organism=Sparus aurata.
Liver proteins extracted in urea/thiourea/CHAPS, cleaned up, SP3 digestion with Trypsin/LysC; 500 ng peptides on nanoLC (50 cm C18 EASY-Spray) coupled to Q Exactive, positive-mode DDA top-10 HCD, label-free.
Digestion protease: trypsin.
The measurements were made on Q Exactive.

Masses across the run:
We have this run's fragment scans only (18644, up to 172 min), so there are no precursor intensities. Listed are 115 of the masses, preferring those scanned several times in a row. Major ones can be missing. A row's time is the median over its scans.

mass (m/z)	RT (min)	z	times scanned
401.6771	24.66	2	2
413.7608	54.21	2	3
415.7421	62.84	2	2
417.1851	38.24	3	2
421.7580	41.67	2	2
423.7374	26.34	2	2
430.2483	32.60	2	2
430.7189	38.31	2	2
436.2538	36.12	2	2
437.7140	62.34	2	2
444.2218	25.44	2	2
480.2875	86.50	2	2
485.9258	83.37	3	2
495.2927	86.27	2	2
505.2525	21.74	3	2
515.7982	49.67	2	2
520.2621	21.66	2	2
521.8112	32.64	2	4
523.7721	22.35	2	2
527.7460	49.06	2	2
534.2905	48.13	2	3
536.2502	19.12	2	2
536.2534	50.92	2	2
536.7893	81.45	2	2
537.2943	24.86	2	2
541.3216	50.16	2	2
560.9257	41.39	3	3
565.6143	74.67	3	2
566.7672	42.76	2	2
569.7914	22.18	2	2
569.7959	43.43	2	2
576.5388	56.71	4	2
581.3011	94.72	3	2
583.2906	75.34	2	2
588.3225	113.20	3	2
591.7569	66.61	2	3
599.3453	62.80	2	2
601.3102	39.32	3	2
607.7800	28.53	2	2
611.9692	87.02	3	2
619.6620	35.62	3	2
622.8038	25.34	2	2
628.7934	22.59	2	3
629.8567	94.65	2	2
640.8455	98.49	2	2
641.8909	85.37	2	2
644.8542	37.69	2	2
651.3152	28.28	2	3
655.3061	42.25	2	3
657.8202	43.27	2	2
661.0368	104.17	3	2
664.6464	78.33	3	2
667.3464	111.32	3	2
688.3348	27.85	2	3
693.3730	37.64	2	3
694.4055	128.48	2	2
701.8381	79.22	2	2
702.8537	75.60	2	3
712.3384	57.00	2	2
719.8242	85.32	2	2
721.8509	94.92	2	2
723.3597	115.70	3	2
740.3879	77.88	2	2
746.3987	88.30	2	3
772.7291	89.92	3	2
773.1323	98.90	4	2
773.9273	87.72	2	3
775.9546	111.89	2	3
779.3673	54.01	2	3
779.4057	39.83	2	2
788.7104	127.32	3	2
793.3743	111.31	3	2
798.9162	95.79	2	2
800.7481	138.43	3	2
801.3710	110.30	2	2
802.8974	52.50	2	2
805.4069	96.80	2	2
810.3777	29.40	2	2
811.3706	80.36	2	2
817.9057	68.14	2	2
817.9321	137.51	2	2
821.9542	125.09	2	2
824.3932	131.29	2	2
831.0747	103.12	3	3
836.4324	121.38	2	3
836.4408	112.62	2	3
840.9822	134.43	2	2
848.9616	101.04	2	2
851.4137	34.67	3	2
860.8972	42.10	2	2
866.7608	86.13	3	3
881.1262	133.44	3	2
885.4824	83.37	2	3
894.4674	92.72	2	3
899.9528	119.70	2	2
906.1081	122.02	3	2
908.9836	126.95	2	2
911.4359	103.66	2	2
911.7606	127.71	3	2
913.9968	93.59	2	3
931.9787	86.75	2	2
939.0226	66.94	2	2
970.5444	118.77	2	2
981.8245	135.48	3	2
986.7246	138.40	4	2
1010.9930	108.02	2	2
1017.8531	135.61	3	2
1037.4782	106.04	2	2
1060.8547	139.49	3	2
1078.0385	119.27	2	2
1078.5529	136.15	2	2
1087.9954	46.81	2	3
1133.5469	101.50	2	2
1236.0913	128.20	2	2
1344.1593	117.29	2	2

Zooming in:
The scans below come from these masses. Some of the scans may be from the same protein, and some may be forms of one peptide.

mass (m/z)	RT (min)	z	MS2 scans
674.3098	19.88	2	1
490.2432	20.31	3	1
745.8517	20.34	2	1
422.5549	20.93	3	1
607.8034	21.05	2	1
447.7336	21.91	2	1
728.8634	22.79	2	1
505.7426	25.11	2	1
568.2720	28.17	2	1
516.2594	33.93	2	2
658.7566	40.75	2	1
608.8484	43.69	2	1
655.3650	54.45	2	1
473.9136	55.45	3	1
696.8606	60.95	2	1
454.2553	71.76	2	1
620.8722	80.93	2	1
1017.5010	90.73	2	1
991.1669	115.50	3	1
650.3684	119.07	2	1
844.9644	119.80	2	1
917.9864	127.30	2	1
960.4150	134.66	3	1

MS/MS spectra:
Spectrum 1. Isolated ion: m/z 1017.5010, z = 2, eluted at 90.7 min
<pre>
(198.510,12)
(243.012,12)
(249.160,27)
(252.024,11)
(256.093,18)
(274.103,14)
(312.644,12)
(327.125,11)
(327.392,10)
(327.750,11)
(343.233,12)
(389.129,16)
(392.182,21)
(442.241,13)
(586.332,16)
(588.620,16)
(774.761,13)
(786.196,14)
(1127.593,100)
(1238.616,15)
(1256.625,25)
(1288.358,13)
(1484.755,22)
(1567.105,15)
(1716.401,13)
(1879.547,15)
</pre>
Labelled peaks: y3 +PVK at 343.233 | y10 at 1127.593 | y11 +E at 1256.625 | y13 +DL at 1484.755 | b3 +YID at 392.182 | y11-H2O at 1238.616 | a2 at 249.160 | internal DSA-H2O at 256.093 | internal DSA at 274.103 | internal DSAD at 389.129
Putative peptide: YIDSADLEPTTLQDEPVK 0.90

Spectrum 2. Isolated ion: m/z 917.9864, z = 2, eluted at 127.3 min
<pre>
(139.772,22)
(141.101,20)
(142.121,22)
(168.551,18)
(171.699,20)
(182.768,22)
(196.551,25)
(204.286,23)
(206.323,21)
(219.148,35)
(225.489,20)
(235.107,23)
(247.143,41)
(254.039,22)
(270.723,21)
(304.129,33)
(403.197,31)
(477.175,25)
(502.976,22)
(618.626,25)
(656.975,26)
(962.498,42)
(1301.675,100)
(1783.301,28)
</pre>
Labelled peaks: y9 at 962.498 | y12 +PLE at 1301.675 | b2 +VF at 247.143 | b4-H2O at 403.197 | a2 at 219.148
Putative peptide: VFSSIPLEGLGQSELMK 0.60

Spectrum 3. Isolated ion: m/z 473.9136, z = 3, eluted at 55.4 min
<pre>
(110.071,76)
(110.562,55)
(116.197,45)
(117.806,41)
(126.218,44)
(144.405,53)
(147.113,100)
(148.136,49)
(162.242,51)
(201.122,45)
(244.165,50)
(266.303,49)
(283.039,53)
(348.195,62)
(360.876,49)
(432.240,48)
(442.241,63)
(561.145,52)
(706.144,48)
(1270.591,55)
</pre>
Labelled peaks: none made
Putative peptide: no peptide assigned

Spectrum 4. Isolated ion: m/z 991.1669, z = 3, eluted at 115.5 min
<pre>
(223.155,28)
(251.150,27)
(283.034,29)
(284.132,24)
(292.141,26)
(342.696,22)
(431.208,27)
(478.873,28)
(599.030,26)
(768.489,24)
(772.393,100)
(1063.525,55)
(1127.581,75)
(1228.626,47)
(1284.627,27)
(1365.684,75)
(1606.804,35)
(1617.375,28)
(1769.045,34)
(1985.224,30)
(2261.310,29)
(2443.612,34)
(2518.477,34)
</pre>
Labelled peaks: y7 at 772.393 | y11 at 1127.581 | y12 +T at 1228.626 | y13 +H at 1365.684 | b3 +GPH at 292.141 | b11 at 1063.525 | b15 at 1606.804 | internal HL-CO at 223.155 | internal HL at 251.150 | internal PFW at 431.208
Putative peptide: GPHLSQTDGGIPFWIHTGNAIPSADQVR 0.60

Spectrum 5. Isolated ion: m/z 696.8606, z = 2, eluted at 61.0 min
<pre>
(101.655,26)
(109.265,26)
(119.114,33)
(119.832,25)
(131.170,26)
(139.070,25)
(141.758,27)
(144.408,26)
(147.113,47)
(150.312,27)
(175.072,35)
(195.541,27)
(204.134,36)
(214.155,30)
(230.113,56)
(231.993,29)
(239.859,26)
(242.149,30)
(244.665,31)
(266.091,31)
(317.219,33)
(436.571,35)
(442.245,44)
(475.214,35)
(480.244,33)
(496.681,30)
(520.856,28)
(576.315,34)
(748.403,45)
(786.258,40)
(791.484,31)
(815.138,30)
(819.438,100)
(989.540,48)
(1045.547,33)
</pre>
Labelled peaks: y1 +K at 147.113 | y2 +G at 204.134 | y3 +L at 317.219 | y5 +MQ at 576.315 | y7 +TA at 748.403 | y8 +A at 819.438 | y10 +AV at 989.540 | b2 +SS at 175.072 | b5 +TQA at 475.214 | internal AVA at 242.149
Putative peptide: SSTQAVATAMQLGK 0.99

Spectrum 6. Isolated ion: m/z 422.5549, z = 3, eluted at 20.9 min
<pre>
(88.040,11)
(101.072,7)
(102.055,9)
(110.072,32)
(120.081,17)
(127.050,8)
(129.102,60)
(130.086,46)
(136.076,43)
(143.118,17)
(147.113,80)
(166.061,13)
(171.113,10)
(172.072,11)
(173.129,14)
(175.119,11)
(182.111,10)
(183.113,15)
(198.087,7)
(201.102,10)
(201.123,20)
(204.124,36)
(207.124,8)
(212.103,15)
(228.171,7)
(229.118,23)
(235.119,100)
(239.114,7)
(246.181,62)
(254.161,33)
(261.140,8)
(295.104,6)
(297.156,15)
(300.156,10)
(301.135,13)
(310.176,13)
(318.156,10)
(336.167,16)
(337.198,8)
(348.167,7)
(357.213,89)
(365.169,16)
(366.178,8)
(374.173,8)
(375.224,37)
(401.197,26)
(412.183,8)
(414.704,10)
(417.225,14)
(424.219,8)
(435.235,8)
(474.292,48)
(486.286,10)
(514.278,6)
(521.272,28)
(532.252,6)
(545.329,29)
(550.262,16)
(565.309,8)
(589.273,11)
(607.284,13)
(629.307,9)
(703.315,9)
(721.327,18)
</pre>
Labelled peaks: y1 +K at 147.113 | y2 +V at 246.181 | y3 +E at 375.224 | y4 +V at 474.292 | y5 +A at 545.329 | b2 +PH at 235.119 | b3 +T at 336.167 | b4 +V at 435.235 | b5 +D at 550.262 | b6 +G at 607.284 | b7 +N at 721.327 | y1-H2O at 129.102 | y1-NH3 at 130.086 | y2-H2O at 228.171 | y3-H2O at 357.213 | b3-H2O at 318.156 | b4-H2O at 417.225 | b5-H2O at 532.252 | b6-H2O at 589.273 | b7-H2O at 703.315 | a2 at 207.124 | internal AV-CO at 143.118 | internal AV at 171.113 | internal GN at 172.072 | internal TV-CO at 173.129 | internal TV-H2O at 183.113 | internal TV at 201.123 | internal VE at 229.118 | internal HT at 239.114 | internal AVE at 300.156 | Imm-D at 88.040 | Imm-E at 102.055 | Imm-H at 110.072
Putative peptide: PHTVDGNAVEVK 0.99

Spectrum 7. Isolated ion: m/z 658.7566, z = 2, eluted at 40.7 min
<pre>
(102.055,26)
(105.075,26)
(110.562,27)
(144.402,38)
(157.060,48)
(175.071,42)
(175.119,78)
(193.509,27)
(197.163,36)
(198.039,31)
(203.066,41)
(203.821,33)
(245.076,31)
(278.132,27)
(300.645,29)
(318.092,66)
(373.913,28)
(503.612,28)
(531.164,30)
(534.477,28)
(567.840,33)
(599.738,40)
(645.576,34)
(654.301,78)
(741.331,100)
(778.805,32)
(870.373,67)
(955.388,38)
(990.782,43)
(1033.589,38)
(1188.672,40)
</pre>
Labelled peaks: y1 +R at 175.119 | y5 at 654.301 | y6 +S at 741.331 | y7 +E at 870.373 | b2 +SD at 203.066 | b3 +D at 318.092 | a2 at 175.071 | Imm-E at 102.055
Putative peptide: SDDEESFNMSR 0.99

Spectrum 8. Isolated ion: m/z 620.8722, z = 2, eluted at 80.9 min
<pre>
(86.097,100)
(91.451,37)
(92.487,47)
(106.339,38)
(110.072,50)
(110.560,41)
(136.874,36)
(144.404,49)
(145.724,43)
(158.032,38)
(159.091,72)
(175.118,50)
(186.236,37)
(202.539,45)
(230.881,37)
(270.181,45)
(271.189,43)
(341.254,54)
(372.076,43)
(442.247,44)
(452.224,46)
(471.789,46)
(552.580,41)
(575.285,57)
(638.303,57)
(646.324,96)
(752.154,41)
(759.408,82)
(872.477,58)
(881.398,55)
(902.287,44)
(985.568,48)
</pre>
Labelled peaks: y1 +R at 175.118 | y6 at 575.285 | y7 +A at 646.324 | y8 +L at 759.408 | y9 +L at 872.477 | y10 +L at 985.568 | internal GVL at 270.181 | Imm-L/I at 86.097
Putative peptide: VGVLLLAGGQGTR 0.99

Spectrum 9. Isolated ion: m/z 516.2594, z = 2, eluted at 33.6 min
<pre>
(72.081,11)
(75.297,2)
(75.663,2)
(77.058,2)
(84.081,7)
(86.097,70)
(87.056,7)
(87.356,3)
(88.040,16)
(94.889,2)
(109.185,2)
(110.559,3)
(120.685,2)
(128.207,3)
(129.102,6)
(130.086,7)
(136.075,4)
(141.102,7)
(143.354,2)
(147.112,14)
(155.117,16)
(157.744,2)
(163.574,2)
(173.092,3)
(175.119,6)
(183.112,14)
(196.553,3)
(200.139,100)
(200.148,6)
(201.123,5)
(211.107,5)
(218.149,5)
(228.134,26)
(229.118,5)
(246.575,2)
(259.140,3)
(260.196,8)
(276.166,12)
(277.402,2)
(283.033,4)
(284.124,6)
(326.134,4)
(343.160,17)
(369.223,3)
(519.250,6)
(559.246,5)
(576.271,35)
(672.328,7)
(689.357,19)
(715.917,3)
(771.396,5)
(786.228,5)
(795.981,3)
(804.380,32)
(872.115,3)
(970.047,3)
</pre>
Labelled peaks: y1 +R at 175.119 | y2 +T at 276.166 | y5 +GGE at 519.250 | y6 +G at 576.271 | y7 +L at 689.357 | y8 +D at 804.380 | b2 +NI at 228.134 | b3 +D at 343.160 | y2-NH3 at 259.140 | y6-NH3 at 559.246 | y7-NH3 at 672.328 | b2-NH3 at 211.107 | b3-NH3 at 326.134 | a1 at 87.056 | a2 at 200.139 | internal ID-CO at 201.123 | internal ID at 229.118 | Imm-L/I at 86.097 | Imm-D at 88.040
Putative peptide: NIDLGGGETR 0.99

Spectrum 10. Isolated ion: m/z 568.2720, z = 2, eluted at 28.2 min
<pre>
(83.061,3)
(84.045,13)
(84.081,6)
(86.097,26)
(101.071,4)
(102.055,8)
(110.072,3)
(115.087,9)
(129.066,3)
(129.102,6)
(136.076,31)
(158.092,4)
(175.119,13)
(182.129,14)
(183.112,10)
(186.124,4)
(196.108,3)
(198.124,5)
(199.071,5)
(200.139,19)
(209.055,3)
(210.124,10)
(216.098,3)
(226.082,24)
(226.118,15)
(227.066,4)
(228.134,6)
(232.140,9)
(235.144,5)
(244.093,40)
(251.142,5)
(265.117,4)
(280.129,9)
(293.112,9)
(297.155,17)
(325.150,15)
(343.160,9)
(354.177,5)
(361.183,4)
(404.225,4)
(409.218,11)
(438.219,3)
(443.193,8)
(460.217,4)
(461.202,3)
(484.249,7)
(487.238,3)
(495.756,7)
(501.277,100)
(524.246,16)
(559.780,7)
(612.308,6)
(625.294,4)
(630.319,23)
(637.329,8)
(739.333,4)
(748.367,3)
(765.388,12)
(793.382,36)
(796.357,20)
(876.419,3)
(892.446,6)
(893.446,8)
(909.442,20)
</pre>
Labelled peaks: y1 +R at 175.119 | y2 +G at 232.140 | y4 +AT at 404.225 | y5 +P at 501.277 | y5(2+) at 251.142 | y6 +E at 630.319 | y7 +Y at 793.382 | y8 +V at 892.446 | b2 +EN at 244.093 | b3 +V at 343.160 | y1-NH3 at 158.092 | y5-NH3 at 484.249 | y6-H2O at 612.308 | y8-NH3(2+) at 438.219 | b2-H2O at 226.082 | b2-NH3 at 227.066 | b3-H2O at 325.150 | a1 at 102.055 | a2 at 216.098 | internal YE-CO at 265.117 | internal YE at 293.112 | internal YEPA at 461.202 | Imm-E-H2O at 84.045 | Imm-Y at 136.076
Putative peptide: ENVYEPATGR 0.99
Another precursor seems to contribute: QVIGNTYEGR (2+), giving b2 at 228.134 | y3 at 361.183 | y4 at 524.246 | y5 at 625.294 | y6 at 739.333 | y7 at 796.357 | y8 at 909.442

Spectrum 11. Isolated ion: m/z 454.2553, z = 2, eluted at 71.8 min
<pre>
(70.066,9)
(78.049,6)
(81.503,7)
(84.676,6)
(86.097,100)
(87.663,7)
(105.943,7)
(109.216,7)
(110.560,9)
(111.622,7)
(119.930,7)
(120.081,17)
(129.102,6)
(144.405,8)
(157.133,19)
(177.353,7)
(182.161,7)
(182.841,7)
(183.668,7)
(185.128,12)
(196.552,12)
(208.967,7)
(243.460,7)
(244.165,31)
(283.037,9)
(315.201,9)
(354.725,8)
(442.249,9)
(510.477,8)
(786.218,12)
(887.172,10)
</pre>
Labelled peaks: y2 +PK at 244.165 | y3 +A at 315.201 | b2 +LA at 185.128 | y1-H2O at 129.102 | a2 at 157.133 | Imm-P at 70.066 | Imm-L/I at 86.097 | Imm-F at 120.081
Putative peptide: LANFFAPK 0.90

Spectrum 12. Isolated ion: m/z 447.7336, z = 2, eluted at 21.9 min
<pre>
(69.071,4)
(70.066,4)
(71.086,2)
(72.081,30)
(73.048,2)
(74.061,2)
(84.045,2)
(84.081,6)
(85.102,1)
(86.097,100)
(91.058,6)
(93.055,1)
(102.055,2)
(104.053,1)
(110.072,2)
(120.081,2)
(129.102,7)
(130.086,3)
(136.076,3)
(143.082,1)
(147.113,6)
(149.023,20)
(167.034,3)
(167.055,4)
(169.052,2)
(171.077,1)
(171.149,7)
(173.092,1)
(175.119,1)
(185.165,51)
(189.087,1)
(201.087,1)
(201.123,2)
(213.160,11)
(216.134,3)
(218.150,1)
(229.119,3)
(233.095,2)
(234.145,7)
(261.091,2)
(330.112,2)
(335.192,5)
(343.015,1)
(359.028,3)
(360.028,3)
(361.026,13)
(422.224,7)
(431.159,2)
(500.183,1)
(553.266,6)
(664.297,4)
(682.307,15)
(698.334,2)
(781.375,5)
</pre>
Labelled peaks: y1 +K at 147.113 | y2 +S at 234.145 | y3 +T at 335.192 | y4 +S at 422.224 | y5 +M at 553.266 | y6 +E at 682.307 | y7 +V at 781.375 | b2 +IV at 213.160 | y1-H2O at 129.102 | y1-NH3 at 130.086 | y2-H2O at 216.134 | y6-H2O at 664.297 | a2 at 185.165 | internal ST-H2O at 171.077 | internal ST at 189.087 | internal VE-CO at 201.123 | internal VE at 229.119 | internal EM-CO at 233.095 | internal EM at 261.091 | Imm-V at 72.081 | Imm-T at 74.061 | Imm-E-H2O at 84.045 | Imm-K-NH3 at 84.081 | Imm-L/I at 86.097 | Imm-E at 102.055 | Imm-M at 104.053
Putative peptide: IVEMSTSK 0.99

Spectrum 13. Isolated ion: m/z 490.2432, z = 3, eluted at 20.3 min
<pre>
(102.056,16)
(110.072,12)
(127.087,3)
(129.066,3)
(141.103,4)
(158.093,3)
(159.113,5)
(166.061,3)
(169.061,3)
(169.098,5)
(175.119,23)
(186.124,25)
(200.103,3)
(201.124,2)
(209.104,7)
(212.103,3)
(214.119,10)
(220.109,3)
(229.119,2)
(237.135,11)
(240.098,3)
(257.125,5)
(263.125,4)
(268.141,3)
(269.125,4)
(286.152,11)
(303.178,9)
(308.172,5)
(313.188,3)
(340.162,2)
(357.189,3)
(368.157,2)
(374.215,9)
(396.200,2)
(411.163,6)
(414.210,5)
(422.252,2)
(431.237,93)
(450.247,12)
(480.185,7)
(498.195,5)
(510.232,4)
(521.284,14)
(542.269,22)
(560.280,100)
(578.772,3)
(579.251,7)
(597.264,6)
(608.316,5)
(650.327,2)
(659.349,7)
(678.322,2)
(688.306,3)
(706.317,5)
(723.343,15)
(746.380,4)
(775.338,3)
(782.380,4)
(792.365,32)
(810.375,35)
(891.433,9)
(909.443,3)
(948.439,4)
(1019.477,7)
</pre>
Labelled peaks: y1 +R at 175.119 | y2 +Q at 303.178 | y3 +A at 374.215 | y4 +G at 431.237 | y5 +E at 560.280 | y6 +V at 659.349 | y7 +S at 746.380 | y9 +SD at 948.439 | y10 +A at 1019.477 | y11(2+) +H at 578.772 | b2 +NV at 214.119 | b3 +V at 313.188 | b4 +H at 450.247 | b5 +A at 521.284 | b6 +S at 608.316 | b7 +D at 723.343 | b8 +S at 810.375 | b9 +V at 909.443 | y1-NH3 at 158.093 | y2-NH3 at 286.152 | y3-NH3 at 357.189 | y4-NH3 at 414.210 | y5-H2O at 542.269 | b7-NH3 at 706.317 | b8-H2O at 792.365 | b9-H2O at 891.433 | a2 at 186.124 | a4 at 422.252 | a8 at 782.380 | internal GA at 129.066 | internal AQ at 200.103 | internal VE-CO at 201.124 | internal HA at 209.104 | internal VE at 229.119 | internal VH at 237.135 | internal GAQ at 257.125 | internal VHA at 308.172 | internal HASD at 411.163 | Imm-E at 102.056 | Imm-H at 110.072
Putative peptide: NVVHASDSVEGAQR 0.99

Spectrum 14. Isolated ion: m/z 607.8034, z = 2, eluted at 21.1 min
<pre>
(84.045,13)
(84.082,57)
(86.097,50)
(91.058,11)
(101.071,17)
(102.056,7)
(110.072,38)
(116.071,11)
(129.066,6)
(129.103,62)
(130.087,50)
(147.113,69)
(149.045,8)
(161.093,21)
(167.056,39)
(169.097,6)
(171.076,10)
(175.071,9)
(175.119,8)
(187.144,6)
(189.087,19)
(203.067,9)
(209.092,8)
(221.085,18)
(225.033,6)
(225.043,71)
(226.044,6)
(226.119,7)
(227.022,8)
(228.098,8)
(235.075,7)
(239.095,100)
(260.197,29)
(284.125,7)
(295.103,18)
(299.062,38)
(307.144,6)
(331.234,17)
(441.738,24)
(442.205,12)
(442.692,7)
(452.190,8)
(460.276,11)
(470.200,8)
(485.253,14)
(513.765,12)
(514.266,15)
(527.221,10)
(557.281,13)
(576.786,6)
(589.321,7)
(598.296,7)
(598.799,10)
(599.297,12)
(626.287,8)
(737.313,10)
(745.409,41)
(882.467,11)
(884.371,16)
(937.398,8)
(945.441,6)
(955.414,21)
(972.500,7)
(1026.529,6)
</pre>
Labelled peaks: y1 +K at 147.113 | y2 +L at 260.197 | y3 +A at 331.234 | y4 +E at 460.276 | y5 +E at 589.321 | y7 +GV at 745.409 | y8 +H at 882.467 | y8(2+) at 441.738 | y9(2+) +S at 485.253 | y10 +G at 1026.529 | y10(2+) at 513.765 | y11(2+) +S at 557.281 | b2 +TS at 189.087 | b5 +GSH at 470.200 | b6 +G at 527.221 | b7 +V at 626.287 | b9 +EE at 884.371 | b9(2+) at 442.692 | b10 +A at 955.414 | y1-H2O at 129.103 | y1-NH3 at 130.087 | b2-H2O at 171.076 | b3-H2O at 228.098 | b5-H2O at 452.190 | b10-H2O at 937.398 | a2 at 161.093 | a5 at 442.205 | a7 at 598.296 | parent-H2O(2+) at 598.799 | parent-NH3(2+) at 599.297 | Imm-E-H2O at 84.045 | Imm-K-NH3 at 84.082 | Imm-L/I at 86.097 | Imm-E at 102.056 | Imm-H at 110.072 | y10(2+) 13C at 514.266
Putative peptide: TSGSHGVEEALK 0.99

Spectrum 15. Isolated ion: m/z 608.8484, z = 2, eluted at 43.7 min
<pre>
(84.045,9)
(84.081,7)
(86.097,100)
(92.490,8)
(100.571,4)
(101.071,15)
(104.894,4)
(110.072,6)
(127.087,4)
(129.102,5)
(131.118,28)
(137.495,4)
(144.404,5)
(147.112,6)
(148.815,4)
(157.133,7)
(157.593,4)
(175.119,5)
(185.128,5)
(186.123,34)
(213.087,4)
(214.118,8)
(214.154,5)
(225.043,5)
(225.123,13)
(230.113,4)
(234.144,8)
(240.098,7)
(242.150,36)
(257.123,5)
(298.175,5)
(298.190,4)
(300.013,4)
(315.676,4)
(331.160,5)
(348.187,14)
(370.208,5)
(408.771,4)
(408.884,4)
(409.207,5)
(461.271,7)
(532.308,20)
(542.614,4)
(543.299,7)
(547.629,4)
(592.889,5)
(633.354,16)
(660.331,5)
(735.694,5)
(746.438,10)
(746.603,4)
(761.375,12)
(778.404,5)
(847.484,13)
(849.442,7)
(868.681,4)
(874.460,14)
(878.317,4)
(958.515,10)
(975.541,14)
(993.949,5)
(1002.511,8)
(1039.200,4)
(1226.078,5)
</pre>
Labelled peaks: y1 +K at 147.112 | y2 +S at 234.144 | y3 +N at 348.187 | y4 +L at 461.271 | y5 +A at 532.308 | y6 +T at 633.354 | y7 +L at 746.438 | y8 +T at 847.484 | y9 +Q at 975.541 | b2 +LQ at 242.150 | b3 +Q at 370.208 | y1-H2O at 129.102 | y3-NH3 at 331.160 | y9-NH3 at 958.515 | y10-H2O(2+) at 543.299 | b2-NH3 at 225.123 | a2 at 214.154 | internal AL-CO at 157.133 | internal AL at 185.128 | internal QT at 230.113 | internal QQ at 257.123 | Imm-Q-NH3 at 84.045 | Imm-K-NH3 at 84.081 | Imm-L/I at 86.097 | Imm-Q at 101.071
Putative peptide: LQQTLTALNSK 0.99

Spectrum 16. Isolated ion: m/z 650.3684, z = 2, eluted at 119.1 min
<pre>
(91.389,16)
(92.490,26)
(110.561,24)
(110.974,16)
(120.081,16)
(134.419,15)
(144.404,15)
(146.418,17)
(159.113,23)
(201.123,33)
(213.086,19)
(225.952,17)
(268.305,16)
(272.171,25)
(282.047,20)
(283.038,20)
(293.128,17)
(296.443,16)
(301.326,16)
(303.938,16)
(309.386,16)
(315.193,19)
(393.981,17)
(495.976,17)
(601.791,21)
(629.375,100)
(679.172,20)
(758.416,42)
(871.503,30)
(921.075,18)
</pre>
Labelled peaks: y2 +PR at 272.171 | y5 +PLF at 629.375 | y5(2+) at 315.193 | y6 +E at 758.416 | y7 +I at 871.503 | b2 +LS at 201.123 | Imm-F at 120.081
Putative peptide: LSVEIEPLFPR 0.99

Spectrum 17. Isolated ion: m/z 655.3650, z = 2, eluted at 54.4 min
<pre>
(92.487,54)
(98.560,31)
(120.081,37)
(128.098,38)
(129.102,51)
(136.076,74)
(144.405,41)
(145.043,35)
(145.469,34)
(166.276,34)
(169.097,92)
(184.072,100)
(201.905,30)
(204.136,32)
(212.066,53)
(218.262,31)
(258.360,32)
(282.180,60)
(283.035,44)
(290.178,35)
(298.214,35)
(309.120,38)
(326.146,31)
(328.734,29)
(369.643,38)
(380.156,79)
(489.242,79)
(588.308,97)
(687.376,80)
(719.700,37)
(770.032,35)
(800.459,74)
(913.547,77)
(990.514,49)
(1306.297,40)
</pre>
Labelled peaks: y2 +GK at 204.136 | y5 +GNN at 489.242 | y6 +V at 588.308 | y7 +V at 687.376 | y8 +L at 800.459 | y9 +I at 913.547 | b3 +NNP at 326.146 | y1-H2O at 129.102 | b2-NH3 at 212.066 | b3-NH3 at 309.120 | b4-NH3 at 380.156 | internal PAI at 282.180 | internal AIL at 298.214
Putative peptide: NNPAILVVGNNGK 0.99

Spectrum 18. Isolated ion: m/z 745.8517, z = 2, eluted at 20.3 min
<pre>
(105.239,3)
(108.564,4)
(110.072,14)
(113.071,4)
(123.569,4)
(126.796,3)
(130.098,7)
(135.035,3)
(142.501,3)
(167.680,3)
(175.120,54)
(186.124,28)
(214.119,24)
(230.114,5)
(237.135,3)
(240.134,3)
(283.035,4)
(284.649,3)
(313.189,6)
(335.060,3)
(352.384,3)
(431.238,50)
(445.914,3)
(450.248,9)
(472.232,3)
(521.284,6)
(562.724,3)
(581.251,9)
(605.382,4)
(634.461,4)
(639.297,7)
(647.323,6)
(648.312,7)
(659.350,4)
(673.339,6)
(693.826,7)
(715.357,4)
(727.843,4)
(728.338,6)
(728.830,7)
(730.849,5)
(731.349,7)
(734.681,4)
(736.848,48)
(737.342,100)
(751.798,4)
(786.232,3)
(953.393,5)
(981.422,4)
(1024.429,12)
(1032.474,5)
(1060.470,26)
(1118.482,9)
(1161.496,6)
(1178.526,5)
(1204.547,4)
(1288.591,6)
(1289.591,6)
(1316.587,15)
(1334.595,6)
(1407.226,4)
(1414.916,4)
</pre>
Relative to scan 13, the neutral mass is about 21.98 Da heavier. The peaks in common include scan 13's b2, b3, b4, b5, y1, y4 and y6.
Labelled peaks: y1 +R at 175.120 | y4 +GAQ at 431.238 | y6 +VE at 659.350 | y11 at 1178.526 | y12(2+) +V at 639.297 | b2 +NV at 214.119 | b3 +V at 313.189 | b4 +H at 450.248 | b5 +A at 521.284 | b10 at 1060.470 | b13 +GAQ at 1316.587 | y9-NH3 at 953.393 | y10-NH3 at 1024.429 | y11-NH3 at 1161.496 | y11-NH3(2+) at 581.251 | a2 at 186.124 | a10 at 1032.474 | a13 at 1288.591 | parent-H2O(2+) at 736.848 | parent-NH3(2+) at 737.342 | internal VH at 237.135 | Imm-H at 110.072 | a13 13C at 1289.591
Putative peptide: NVVHASDSVEGAQR with a sodium ion in place of a proton (+21.982 Da); the site is not settled 0.90

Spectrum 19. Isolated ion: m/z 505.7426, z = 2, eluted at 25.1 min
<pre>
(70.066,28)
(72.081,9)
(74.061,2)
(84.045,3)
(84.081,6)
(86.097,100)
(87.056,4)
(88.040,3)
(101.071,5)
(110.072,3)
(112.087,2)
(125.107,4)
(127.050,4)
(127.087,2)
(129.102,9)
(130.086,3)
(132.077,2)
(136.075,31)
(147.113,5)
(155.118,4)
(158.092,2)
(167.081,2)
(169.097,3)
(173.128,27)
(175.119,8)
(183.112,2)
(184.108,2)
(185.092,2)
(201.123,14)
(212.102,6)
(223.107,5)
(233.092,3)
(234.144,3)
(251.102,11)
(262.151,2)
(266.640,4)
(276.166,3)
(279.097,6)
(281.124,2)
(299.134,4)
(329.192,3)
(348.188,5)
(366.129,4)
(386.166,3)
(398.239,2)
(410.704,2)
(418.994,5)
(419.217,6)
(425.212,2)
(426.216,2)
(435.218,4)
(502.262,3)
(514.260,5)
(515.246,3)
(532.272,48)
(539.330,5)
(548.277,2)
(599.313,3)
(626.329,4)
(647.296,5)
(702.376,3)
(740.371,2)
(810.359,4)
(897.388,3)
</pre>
Labelled peaks: y1 +K at 147.113 | y2 +S at 234.144 | y3 +N at 348.188 | y4 +S at 435.218 | y5 +P at 532.272 | y5(2+) at 266.640 | y6 +D at 647.296 | y7 +Y at 810.359 | y8 +S at 897.388 | b2 +LS at 201.123 | y1-H2O at 129.102 | y1-NH3 at 130.086 | y5-H2O at 514.260 | y5-NH3 at 515.246 | b2-H2O at 183.112 | a2 at 173.128 | internal PS-H2O at 167.081 | internal PS at 185.092 | internal SY-CO at 223.107 | internal SY-H2O at 233.092 | internal SY at 251.102 | internal YD at 279.097 | internal PSN-H2O at 281.124 | internal PSN at 299.134 | internal SYD at 366.129 | internal PSNS at 386.166 | Imm-P at 70.066 | Imm-K-NH3 at 84.081 | Imm-L/I at 86.097 | Imm-N at 87.056 | Imm-D at 88.040 | Imm-Y at 136.075
Putative peptide: LSYDPSNSK 0.99

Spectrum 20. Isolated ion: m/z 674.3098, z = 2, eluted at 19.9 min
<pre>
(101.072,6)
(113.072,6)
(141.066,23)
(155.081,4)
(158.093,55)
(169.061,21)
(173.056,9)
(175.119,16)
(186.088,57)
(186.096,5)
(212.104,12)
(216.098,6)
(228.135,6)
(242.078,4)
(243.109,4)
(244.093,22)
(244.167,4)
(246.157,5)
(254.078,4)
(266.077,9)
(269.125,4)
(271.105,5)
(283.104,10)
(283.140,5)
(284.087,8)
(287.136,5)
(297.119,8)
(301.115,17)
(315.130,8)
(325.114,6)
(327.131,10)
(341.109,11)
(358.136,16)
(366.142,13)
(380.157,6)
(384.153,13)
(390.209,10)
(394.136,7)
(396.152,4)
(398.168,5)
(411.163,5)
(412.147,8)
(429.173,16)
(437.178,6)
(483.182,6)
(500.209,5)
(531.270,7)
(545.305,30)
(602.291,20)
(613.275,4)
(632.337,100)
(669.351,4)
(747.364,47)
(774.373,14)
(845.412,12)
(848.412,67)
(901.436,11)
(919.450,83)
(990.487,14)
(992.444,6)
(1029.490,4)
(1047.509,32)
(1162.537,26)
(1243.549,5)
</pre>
Labelled peaks: y1 +R at 175.119 | y2 +A at 246.157 | y5 +PTT at 545.305 | y6 +S at 632.337 | y7 +D at 747.364 | y8 +T at 848.412 | y9 +A at 919.450 | y10 +A at 990.487 | y11 +G at 1047.509 | y12 +D at 1162.537 | b2 +NA at 186.088 | b3 +D at 301.115 | b4 +G at 358.136 | b5 +A at 429.173 | b6 +A at 500.209 | y9-H2O at 901.436 | y11-H2O at 1029.490 | b2-NH3 at 169.061 | b3-H2O at 283.104 | b3-NH3 at 284.087 | b4-NH3 at 341.109 | b5-H2O at 411.163 | b5-NH3 at 412.147 | b6-NH3 at 483.182 | a2 at 158.093 | internal DG at 173.056 | internal ADG at 244.093 | internal ADGA at 315.130
Putative peptide: NADGAATDSPTTAR 0.99

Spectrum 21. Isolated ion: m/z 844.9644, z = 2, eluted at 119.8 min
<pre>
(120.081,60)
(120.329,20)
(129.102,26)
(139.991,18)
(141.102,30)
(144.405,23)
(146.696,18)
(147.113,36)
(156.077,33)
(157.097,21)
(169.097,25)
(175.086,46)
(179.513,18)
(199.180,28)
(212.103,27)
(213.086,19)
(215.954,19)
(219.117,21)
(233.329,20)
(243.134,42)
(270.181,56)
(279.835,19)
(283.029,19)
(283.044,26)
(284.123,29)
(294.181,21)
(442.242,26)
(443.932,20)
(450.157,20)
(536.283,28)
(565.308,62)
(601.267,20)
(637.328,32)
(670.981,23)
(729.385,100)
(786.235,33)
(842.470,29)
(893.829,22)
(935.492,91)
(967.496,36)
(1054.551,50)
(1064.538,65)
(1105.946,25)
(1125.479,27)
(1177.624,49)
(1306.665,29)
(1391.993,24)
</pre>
Labelled peaks: y1 +K at 147.113 | y2 +F at 294.181 | y4 +NQ at 536.283 | y5 +T at 637.328 | y8 +GLQ at 935.492 | y9 +E at 1064.538 | y10 +I at 1177.624 | y11 +E at 1306.665 | b2 +GV at 157.097 | b3 +I at 270.181 | a2 at 129.102 | Imm-F at 120.081
Putative peptide: GVILEIEGLQTNQFK 0.99

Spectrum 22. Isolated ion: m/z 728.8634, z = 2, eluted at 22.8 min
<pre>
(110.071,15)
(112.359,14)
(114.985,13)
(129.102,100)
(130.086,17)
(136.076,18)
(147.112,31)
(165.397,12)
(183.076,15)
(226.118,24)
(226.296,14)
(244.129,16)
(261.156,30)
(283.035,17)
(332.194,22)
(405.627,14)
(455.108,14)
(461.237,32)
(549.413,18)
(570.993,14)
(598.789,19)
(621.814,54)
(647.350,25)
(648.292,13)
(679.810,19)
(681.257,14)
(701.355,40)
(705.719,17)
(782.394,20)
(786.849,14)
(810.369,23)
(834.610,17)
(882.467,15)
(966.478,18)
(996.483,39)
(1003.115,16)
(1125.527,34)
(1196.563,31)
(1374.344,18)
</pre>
Labelled peaks: y1 +K at 147.112 | y2 +N at 261.156 | y3 +A at 332.194 | y4 +E at 461.237 | y7 +PHD at 810.369 | y8 +R at 966.478 | y10(2+) +YL at 621.814 | b5 at 647.350 | b8 +PHD at 996.483 | b9 +E at 1125.527 | b10 +A at 1196.563 | b10(2+) at 598.789 | y1-H2O at 129.102 | y1-NH3 at 130.086 | y2-NH3 at 244.129 | Imm-H at 110.071 | Imm-Y at 136.076
Putative peptide: VDYLRPHDEANK 0.99

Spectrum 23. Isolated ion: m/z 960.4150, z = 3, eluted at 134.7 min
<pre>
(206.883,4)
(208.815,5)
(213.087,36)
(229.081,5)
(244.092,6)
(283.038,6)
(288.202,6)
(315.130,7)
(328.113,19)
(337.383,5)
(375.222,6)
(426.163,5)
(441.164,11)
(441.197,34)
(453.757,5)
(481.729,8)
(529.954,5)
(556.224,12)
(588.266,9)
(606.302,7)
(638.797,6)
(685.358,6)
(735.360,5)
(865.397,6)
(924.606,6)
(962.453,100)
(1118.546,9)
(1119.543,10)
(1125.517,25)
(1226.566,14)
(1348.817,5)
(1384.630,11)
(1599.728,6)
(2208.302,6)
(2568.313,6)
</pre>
Labelled peaks: y2 +LR at 288.202 | y5 +C[Carbamidomethyl]SA at 606.302 | y7 +MQ at 865.397 | y8 +P at 962.453 | y8(2+) at 481.729 | y9 +Y at 1125.517 | y10 +T at 1226.566 | y12 +SA at 1384.630 | internal GDA at 244.092 | internal DAGA at 315.130
Putative peptide: MADAELDFQ[Deamidated]TGDAGASATYPMQC[Carbamidomethyl]SALR as its M+1 isotope 0.80; else MADAELDFQTGDAGASATYPMQC[Carbamidomethyl]SALR as its M+2 isotope 0.10
Either deamidation, or the instrument picked a heavier isotope.

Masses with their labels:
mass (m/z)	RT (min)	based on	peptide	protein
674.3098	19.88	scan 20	NADGAATDSPTTAR	UAP1L1
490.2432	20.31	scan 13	NVVHASDSVEGAQR	NME4
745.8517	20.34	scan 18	NVVHASDSVEGAQR with a sodium ion in place of a proton (+21.982 Da) (unlocalised)	NME4
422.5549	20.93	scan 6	PHTVDGNAVEVK	HNRNPA0
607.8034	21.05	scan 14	TSGSHGVEEALK	VCL
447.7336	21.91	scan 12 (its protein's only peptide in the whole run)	IVEMSTSK	EIF5A (rests on one peptide)
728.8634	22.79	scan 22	VDYLRPHDEANK	PSMB7
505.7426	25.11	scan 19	LSYDPSNSK	cahz
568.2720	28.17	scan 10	ENVYEPATGR	aldh9a1b
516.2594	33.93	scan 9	NIDLGGGETR	FAH
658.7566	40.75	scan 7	SDDEESFNMSR	CBS
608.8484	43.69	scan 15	LQQTLTALNSK	IQGAP2
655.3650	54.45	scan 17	NNPAILVVGNNGK	LMAN1
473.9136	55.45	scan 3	not assigned	-
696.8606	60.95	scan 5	SSTQAVATAMQLGK	EHHADH
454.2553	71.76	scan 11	LANFFAPK	IQGAP2
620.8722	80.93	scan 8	VGVLLLAGGQGTR	UAP1L1
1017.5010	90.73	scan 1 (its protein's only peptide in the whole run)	YIDSADLEPTTLQDEPVK	CTPS1 (rests on one peptide)
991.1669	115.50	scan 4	GPHLSQTDGGIPFWIHTGNAIPSADQVR (uncertain)	LMAN1, if the peptide is right
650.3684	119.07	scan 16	LSVEIEPLFPR	marc1
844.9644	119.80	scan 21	GVILEIEGLQTNQFK	IQGAP2
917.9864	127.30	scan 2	VFSSIPLEGLGQSELMK (uncertain)	FARSA, if the peptide is right
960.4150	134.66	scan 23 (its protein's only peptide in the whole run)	MADAELDFQ[Deamidated]TGDAGASATYPMQC[Carbamidomethyl]SALR as its M+1 isotope (uncertain)	EIF5A (rests on one peptide)

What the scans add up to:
- Scans 8 and 20: 2 peptides of UDP-N-acetylglucosamine pyrophosphorylase 1, like 1 (UAP1L1, A0A671YFM0). These scans cover residues 103-115 and 408-421 of its 502 residues.
- Scans 11, 15 and 21: 3 peptides of IQ motif containing GTPase activating protein 2 (IQGAP2, A0A671TM12). These scans cover residues 88-95, 1510-1520 and 1577-1591 of its 1662 residues.
- Scans 12 and 23: 2 peptides of Eukaryotic translation initiation factor 5A (EIF5A, A0A671W771). These scans cover residues 1-27 and 41-48 of its 155 residues.